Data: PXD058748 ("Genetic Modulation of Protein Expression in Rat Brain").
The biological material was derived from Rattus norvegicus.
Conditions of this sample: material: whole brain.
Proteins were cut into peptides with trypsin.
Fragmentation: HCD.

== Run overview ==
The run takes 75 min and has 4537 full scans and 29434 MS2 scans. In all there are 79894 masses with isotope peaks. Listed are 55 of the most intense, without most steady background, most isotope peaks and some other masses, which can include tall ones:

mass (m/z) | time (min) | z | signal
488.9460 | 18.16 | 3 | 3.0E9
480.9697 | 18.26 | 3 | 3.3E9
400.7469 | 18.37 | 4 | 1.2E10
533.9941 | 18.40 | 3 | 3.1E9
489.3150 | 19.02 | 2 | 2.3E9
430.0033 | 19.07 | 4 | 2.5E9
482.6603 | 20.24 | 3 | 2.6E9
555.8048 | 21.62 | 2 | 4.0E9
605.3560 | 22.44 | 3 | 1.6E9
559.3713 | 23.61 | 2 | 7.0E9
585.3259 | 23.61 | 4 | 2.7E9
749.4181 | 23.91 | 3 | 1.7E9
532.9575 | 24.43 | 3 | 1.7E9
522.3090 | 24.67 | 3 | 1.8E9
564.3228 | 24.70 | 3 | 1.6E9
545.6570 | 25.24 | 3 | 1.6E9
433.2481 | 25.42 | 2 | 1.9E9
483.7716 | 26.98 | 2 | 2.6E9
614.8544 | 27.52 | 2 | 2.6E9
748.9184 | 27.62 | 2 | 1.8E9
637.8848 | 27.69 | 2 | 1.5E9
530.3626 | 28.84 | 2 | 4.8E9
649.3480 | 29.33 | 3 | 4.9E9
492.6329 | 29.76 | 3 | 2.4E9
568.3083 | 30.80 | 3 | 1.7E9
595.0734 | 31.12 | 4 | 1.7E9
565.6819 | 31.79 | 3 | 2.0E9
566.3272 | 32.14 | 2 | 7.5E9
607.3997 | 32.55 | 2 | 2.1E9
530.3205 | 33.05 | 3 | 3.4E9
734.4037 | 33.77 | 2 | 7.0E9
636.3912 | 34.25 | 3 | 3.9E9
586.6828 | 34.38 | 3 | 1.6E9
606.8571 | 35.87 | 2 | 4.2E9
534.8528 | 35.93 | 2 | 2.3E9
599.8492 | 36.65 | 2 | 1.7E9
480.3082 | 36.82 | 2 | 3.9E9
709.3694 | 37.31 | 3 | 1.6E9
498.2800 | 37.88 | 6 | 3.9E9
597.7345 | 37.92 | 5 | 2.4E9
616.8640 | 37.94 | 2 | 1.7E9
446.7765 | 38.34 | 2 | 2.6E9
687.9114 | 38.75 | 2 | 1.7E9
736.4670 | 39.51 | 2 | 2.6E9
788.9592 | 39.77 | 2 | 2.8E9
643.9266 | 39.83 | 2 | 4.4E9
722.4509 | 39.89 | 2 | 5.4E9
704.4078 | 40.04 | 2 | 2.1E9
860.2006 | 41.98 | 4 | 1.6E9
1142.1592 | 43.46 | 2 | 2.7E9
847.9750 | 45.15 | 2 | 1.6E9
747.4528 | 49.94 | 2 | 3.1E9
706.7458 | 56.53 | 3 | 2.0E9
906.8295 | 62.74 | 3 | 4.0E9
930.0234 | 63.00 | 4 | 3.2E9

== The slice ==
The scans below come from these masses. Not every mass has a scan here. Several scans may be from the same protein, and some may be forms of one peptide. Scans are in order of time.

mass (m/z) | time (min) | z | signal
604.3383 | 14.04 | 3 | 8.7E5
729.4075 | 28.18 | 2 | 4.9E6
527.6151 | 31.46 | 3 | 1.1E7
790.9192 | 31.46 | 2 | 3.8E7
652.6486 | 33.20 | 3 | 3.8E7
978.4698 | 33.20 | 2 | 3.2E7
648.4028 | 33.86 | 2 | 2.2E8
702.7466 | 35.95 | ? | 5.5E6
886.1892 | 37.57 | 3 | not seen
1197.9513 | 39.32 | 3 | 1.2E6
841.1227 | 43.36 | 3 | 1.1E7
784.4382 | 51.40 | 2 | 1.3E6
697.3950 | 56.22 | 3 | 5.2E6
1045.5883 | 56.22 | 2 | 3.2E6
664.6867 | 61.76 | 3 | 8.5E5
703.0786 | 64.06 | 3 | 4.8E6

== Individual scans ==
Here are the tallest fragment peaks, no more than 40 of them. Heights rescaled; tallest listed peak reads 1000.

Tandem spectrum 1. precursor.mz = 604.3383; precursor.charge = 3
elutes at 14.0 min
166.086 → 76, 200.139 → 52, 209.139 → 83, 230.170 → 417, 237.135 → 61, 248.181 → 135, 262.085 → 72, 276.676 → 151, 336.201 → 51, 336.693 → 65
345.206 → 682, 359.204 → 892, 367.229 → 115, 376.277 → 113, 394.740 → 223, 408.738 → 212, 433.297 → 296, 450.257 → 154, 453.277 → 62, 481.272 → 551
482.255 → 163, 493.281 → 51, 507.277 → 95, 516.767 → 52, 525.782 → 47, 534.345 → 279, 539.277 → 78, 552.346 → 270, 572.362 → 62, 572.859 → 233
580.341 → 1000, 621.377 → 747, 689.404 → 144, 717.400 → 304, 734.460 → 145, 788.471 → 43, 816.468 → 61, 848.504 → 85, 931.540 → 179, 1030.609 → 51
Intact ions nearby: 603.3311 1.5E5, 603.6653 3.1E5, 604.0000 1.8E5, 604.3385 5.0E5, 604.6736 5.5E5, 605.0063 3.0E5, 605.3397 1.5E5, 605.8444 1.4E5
Peptide matches:
1. [+229.1629]-HNVHVM[+15.9949]NISTGK[+229.1629], 99%
From: WD repeat domain 13 (Wdr13, G3V6Q3)
Assigned peaks: int. VH-CO at 209.139, whole tag at 230.170, int. VH at 237.135, int. M[+15.9949]N at 262.085, int. VHV at 336.201, b4++ at 359.204, b1 at 367.229, y1 at 376.277, b5++ at 408.738, y2 at 433.297, a2 at 453.277, b2 at 481.272, b6++ at 482.255, y3 at 534.345, b7++ at 539.277, a3 at 552.346, b3 at 580.341, y4 at 621.377, a4 at 689.404, b4 at 717.400, y5 at 734.460, a5 at 788.471, b5 at 816.468, y6 at 848.504, y7-CH4SO at 931.540, y8-CH4SO at 1030.609

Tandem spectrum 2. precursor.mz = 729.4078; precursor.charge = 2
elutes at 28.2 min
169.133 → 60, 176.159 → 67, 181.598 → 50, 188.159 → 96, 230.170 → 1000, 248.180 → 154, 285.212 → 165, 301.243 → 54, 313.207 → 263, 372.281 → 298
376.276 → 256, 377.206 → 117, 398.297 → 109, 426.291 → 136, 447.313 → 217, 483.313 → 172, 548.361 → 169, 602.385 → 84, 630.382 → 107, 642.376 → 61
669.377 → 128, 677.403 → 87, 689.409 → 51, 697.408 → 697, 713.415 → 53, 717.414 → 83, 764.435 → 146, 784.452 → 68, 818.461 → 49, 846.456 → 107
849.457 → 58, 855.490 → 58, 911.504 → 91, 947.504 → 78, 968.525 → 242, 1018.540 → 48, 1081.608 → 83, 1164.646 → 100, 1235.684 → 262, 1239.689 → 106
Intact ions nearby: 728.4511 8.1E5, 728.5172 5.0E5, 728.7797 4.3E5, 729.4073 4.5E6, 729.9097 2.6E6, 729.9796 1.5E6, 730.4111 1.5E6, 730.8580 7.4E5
Peptide matches:
1. [+229.1629]-M[+15.9949]IGFSETAK[+229.1629], 99%
From: Vesicle-fusing ATPase (Nsf, Q9QUL6)
Assigned peaks: whole tag at 230.170, y1 at 376.276, b1 at 377.206, b2-CH4SO at 426.291, y2 at 447.313, b3-CH4SO at 483.313, y3 at 548.361, b4-CH4SO at 630.382, y4 at 677.403, precursor-CH4SO++ at 697.408, b5-CH4SO at 717.414, y5 at 764.435, b6-CH4SO at 846.456, y6 at 911.504, b7-CH4SO at 947.504, y7 at 968.525, b8-CH4SO at 1018.540, y8 at 1081.608

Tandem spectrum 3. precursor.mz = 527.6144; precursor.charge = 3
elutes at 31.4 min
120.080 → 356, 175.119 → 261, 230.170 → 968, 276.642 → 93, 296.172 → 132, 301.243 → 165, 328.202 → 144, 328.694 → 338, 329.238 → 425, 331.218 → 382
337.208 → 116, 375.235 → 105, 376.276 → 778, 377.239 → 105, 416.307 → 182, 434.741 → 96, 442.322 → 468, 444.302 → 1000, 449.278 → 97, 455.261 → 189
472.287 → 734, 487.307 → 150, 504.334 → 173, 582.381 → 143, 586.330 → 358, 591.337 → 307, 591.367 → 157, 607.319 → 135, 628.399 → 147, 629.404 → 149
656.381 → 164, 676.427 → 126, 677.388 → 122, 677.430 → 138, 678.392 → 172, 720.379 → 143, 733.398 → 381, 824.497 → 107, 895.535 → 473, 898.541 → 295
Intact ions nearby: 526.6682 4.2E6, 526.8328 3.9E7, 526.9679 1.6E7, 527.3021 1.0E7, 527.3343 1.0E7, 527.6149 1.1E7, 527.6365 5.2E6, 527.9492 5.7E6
Peptide matches:
1. [+229.1629]-TIM[+15.9949]EQFNPSLR, 99%
From: BAR/IMD domain-containing adapter protein 2 (Baiap2, Q6GMN2)
Assigned peaks: immonium F at 120.080, y1 at 175.119, whole tag at 230.170, b1 at 331.218, y3 at 375.235, a2 at 416.307, b2 at 444.302, y4-NH3 at 455.261, y4 at 472.287, y5 at 586.330, b3 at 591.337, b4-CH4SO at 656.381, b4 at 720.379, y6 at 733.398

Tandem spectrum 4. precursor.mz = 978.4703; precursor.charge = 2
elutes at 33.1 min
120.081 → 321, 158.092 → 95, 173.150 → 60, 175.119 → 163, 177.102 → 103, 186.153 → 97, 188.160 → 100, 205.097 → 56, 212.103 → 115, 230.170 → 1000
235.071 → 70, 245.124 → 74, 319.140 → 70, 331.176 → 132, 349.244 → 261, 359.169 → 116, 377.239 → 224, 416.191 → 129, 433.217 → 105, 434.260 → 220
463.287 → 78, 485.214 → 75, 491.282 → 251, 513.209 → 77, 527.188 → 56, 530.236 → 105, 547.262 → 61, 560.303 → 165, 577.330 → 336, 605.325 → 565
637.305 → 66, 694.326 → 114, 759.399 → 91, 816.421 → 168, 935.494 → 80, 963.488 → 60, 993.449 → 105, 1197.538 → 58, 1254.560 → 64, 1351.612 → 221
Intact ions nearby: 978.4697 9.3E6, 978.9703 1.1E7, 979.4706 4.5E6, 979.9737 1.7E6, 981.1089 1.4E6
Peptide matches:
1. [+229.1629]-FGGNPGGFGNQGGFGNSR, 99%
From: TAR DNA-binding protein 43 (Tardbp, A0A8I6GLU8)
Assigned peaks: immonium F at 120.081, y1-NH3 at 158.092, y1 at 175.119, int. GF-CO at 177.102, int. GF at 205.097, int. NP at 212.103, whole tag at 230.170, y2-NH3 at 245.124, int. FGN at 319.140, a1 at 349.244, y3-NH3 at 359.169, b1 at 377.239, y4-NH3 at 416.191, y4 at 433.217, b2 at 434.260, a3 at 463.287, b3 at 491.282, int. PGGFGN at 530.236, a4 at 577.330, b4 at 605.325, y6 at 637.305, y7 at 694.326, b6 at 759.399, b7 at 816.421, a8 at 935.494, b8 at 963.488, y10 at 993.449, y12 at 1197.538, y13 at 1254.560, y14 at 1351.612

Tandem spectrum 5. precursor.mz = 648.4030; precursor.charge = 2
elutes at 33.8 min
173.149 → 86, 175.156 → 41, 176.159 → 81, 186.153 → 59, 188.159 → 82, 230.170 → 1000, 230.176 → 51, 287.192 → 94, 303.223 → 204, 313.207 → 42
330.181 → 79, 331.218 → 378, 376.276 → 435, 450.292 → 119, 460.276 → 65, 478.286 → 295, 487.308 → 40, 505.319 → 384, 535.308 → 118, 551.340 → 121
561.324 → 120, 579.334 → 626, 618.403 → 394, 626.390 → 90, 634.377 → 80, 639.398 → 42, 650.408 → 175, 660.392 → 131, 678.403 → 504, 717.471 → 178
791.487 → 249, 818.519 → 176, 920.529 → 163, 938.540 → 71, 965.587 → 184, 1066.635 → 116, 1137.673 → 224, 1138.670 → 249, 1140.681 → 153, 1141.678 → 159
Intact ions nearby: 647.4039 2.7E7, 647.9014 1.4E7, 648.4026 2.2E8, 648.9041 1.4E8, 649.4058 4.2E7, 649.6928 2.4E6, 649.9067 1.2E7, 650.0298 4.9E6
Peptide matches:
1. [+229.1629]-TFTVIEK[+229.1629], 99%
From: Delta(3,5)-Delta(2,4)-dienoyl-CoA isomerase, mitochondrial (Ech1, Q62651)
Assigned peaks: whole tag at 230.170, a1 at 303.223, b1 at 331.218, y1 at 376.276, a2 at 450.292, b2-H2O at 460.276, b2 at 478.286, y2-H2O at 487.308, y2 at 505.319, a3 at 551.340, b3-H2O at 561.324, b3 at 579.334, y3 at 618.403, precursor-H2O++ at 639.398, a4 at 650.408, b4-H2O at 660.392, b4 at 678.403, y4 at 717.471, b5 at 791.487, y5 at 818.519, b6 at 920.529, y6 at 965.587

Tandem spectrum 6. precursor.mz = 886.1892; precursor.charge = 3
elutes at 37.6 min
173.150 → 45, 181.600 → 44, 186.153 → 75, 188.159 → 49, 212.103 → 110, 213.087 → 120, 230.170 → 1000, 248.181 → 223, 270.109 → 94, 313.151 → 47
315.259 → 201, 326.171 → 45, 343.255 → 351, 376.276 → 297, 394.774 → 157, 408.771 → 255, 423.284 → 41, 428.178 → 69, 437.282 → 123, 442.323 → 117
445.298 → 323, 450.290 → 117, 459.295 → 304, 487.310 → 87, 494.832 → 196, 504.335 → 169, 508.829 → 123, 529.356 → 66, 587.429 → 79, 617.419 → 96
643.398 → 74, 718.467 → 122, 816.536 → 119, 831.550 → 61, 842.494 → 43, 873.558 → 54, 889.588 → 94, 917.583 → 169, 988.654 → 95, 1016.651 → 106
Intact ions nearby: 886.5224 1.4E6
Peptide matches:
1. [+229.1629]-K[+229.1629]TQTVPNTDGPDLLTLQK[+229.1629], 99%
From: Cyclin-dependent kinase-like 5 (Cdkl5, A0A8I5ZVL4)
Assigned peaks: whole tag at 230.170, int. DGP at 270.109, int. PNT at 313.151, int. PDL at 326.171, y1 at 376.276, b3++ at 408.771, int. PNTD at 428.178, b4-H2O++ at 450.290, b4++ at 459.295, y2-NH3 at 487.310, y2 at 504.335, b5++ at 508.829, b1 at 587.429, y3 at 617.419, y4 at 718.467, b3 at 816.536, y5 at 831.550, a4 at 889.588, b4 at 917.583, a5 at 988.654, b5 at 1016.651

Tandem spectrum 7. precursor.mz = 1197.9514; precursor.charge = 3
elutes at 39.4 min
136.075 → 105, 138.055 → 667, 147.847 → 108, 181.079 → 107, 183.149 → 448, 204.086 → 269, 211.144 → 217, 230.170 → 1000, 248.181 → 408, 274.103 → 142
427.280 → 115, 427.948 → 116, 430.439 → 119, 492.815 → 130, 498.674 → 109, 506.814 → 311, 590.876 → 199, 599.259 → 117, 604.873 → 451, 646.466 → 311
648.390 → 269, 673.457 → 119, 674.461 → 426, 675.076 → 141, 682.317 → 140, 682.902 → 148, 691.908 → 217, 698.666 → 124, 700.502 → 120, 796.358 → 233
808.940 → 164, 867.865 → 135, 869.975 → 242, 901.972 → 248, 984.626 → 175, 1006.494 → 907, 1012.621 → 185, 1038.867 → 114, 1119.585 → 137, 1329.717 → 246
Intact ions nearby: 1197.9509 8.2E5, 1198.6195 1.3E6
Peptide matches:
1. [+229.1629]-SK[+229.1629]PPGSPVSSM[+15.9949]SADQASSSPLLPLNSGEFSR, 90%
From: Tether containing UBX domain for GLUT4 (Aspscr1, A6HLH6)
Assigned peaks: int. PL-CO at 183.149, int. PL at 211.144, whole tag at 230.170, int. SAD at 274.103, b6++ at 506.814, b8++ at 604.873, a2 at 646.466, b9++ at 648.390, b2 at 674.461, y6 at 682.317, b10-H2O++ at 682.902, b10++ at 691.908, y7 at 796.358, b12++ at 808.940, b14++ at 901.972, a6 at 984.626, y9 at 1006.494, b6 at 1012.621, y10 at 1119.585, y12 at 1329.717

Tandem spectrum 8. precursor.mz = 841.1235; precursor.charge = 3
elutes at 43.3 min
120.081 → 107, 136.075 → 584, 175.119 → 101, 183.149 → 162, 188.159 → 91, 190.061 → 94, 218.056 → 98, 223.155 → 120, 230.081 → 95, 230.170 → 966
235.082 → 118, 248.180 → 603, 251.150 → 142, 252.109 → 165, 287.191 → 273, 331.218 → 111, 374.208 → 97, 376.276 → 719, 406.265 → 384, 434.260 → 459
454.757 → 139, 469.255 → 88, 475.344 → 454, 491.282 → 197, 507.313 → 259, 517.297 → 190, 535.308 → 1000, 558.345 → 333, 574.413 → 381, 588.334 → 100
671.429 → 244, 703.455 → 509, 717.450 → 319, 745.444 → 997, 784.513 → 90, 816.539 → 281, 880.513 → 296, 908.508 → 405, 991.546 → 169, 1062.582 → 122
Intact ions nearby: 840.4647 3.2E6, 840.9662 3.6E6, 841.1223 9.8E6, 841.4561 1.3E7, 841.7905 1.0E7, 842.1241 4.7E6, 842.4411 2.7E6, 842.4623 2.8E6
Peptide matches:
1. [+229.1629]-GFTPLYM[+15.9949]AAQENHLEVVK[+229.1629], 99%
From: Ankyrin 1 (Ank1, A0A8I5ZJ94)
Assigned peaks: immonium F at 120.081, immonium Y at 136.075, int. HL-CO at 223.155, whole tag at 230.170, int. HL at 251.150, int. NH at 252.109, b1 at 287.191, int. PLY at 374.208, y1 at 376.276, a2 at 406.265, b2 at 434.260, y2 at 475.344, a3 at 507.313, b3-H2O at 517.297, b3 at 535.308, y3 at 574.413, y4 at 703.455, a5 at 717.450, b5 at 745.444, y5 at 816.539, a6 at 880.513, b6 at 908.508, b7-CH4SO at 991.546, b8-CH4SO at 1062.582

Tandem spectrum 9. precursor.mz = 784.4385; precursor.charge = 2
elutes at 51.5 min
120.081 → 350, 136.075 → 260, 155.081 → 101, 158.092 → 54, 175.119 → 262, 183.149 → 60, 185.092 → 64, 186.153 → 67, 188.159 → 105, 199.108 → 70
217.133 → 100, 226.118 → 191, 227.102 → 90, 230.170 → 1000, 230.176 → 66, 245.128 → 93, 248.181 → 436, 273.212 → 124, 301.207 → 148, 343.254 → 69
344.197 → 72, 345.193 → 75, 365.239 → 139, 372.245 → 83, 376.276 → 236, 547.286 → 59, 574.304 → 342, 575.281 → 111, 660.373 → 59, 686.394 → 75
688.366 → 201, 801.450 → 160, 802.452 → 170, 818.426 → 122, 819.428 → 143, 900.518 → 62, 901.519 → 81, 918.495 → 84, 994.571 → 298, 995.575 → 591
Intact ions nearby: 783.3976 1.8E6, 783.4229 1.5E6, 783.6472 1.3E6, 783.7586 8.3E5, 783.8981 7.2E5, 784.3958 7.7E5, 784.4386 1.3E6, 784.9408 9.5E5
Peptide matches:
1. [+229.1629]-AASDPFVYSLLR, 90%
From: G-protein coupled receptor 26 (Gpr26, Q9QXI3)
Assigned peaks: immonium F at 120.081, immonium Y at 136.075, y1-NH3 at 158.092, y1 at 175.119, whole tag at 230.170, a1 at 273.212, b1 at 301.207, int. PFV at 344.197, b2 at 372.245, b4 at 574.304, b6 at 818.426, y8 at 994.571

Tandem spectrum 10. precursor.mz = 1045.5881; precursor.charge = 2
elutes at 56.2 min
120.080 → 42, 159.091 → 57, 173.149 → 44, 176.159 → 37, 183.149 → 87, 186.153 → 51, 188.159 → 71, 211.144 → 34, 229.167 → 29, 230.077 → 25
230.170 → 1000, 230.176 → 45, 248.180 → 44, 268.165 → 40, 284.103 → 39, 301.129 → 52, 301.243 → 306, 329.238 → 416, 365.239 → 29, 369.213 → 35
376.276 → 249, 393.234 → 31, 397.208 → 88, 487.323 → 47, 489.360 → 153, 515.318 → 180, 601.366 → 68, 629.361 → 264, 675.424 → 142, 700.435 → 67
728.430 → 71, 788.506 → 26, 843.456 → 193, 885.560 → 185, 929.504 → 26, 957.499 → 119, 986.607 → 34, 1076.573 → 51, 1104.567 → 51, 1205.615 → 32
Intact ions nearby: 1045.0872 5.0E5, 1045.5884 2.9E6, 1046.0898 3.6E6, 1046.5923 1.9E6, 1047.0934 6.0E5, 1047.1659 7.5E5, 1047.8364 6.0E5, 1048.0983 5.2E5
Peptide matches:
1. [+229.1629]-VWNVDNFTPIGEIK[+229.1629], 99%
From: Kinesin-like protein KIF21B (Kif21b, F1M5N7)
Assigned peaks: immonium F at 120.080, immonium W at 159.091, int. PI-CO at 183.149, int. PI at 211.144, int. DN at 230.077, whole tag at 230.170, int. PIG at 268.165, int. WN at 301.129, a1 at 301.243, b1 at 329.238, int. TPIG at 369.213, y1 at 376.276, int. PIGE at 397.208, a2 at 487.323, y2 at 489.360, b2 at 515.318, a3 at 601.366, b3 at 629.361, y4 at 675.424, a4 at 700.435, b4 at 728.430, y5 at 788.506, b5 at 843.456, y6 at 885.560, a6 at 929.504, b6 at 957.499, y7 at 986.607, a7 at 1076.573, b7 at 1104.567, b8 at 1205.615

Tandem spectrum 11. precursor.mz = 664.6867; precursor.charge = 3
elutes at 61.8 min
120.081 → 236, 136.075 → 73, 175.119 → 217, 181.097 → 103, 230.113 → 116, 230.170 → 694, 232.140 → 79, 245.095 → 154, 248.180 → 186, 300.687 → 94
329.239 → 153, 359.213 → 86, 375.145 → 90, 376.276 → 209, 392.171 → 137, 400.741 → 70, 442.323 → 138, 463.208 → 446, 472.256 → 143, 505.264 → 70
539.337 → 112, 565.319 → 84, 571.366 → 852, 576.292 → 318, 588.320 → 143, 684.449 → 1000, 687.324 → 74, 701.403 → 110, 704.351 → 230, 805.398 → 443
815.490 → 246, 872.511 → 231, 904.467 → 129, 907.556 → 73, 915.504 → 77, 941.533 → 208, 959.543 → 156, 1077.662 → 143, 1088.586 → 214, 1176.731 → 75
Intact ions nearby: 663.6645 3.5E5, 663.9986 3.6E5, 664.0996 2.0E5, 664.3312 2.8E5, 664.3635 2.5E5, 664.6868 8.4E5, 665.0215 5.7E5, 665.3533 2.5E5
Peptide matches:
1. [+229.1629]-VLELMGSEVTQIAC[+57.0215]GR, 99%
From: Hect domain and RLD 3 (Predicted), isoform CRA_a (Herc3, A6K140)
Assigned peaks: y1 at 175.119, int. TQ at 230.113, whole tag at 230.170, y2 at 232.140, b1 at 329.239, y3-NH3 at 375.145, y3 at 392.171, b2 at 442.323, y4 at 463.208, b3 at 571.366, y5 at 576.292, b4 at 684.449, y6-NH3 at 687.324, y6 at 704.351, y7 at 805.398, b5 at 815.490, b6 at 872.511, y8 at 904.467, b7-H2O at 941.533, b7 at 959.543, b8 at 1088.586

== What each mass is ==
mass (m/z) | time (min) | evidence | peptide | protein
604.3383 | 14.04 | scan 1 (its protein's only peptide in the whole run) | [+229.1629]-HNVHVM[+15.9949]NISTGK[+229.1629] | Wdr13 (rests on one peptide)
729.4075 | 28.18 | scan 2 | [+229.1629]-M[+15.9949]IGFSETAK[+229.1629] | Nsf
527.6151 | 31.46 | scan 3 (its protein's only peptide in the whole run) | [+229.1629]-TIM[+15.9949]EQFNPSLR | Baiap2 (rests on one peptide)
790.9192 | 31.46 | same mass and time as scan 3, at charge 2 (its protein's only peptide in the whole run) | [+229.1629]-TIM[+15.9949]EQFNPSLR | Baiap2 (rests on one peptide)
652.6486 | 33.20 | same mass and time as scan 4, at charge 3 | [+229.1629]-FGGNPGGFGNQGGFGNSR | Tardbp
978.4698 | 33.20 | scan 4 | [+229.1629]-FGGNPGGFGNQGGFGNSR | Tardbp
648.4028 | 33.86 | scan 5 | [+229.1629]-TFTVIEK[+229.1629] | Ech1
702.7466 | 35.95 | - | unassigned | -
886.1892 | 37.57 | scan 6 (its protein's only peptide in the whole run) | [+229.1629]-K[+229.1629]TQTVPNTDGPDLLTLQK[+229.1629] | Cdkl5 (rests on one peptide)
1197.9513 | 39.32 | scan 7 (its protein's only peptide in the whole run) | [+229.1629]-SK[+229.1629]PPGSPVSSM[+15.9949]SADQASSSPLLPLNSGEFSR | Aspscr1 (rests on one peptide)
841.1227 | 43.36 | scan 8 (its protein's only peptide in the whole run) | [+229.1629]-GFTPLYM[+15.9949]AAQENHLEVVK[+229.1629] | Ank1 (rests on one peptide)
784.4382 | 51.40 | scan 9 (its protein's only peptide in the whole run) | [+229.1629]-AASDPFVYSLLR | Gpr26 (rests on one peptide)
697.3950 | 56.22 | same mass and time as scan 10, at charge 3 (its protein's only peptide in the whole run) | [+229.1629]-VWNVDNFTPIGEIK[+229.1629] | Kif21b (rests on one peptide)
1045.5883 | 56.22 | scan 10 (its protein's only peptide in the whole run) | [+229.1629]-VWNVDNFTPIGEIK[+229.1629] | Kif21b (rests on one peptide)
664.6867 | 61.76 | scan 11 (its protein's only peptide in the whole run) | [+229.1629]-VLELMGSEVTQIAC[+57.0215]GR | Herc3 (rests on one peptide)
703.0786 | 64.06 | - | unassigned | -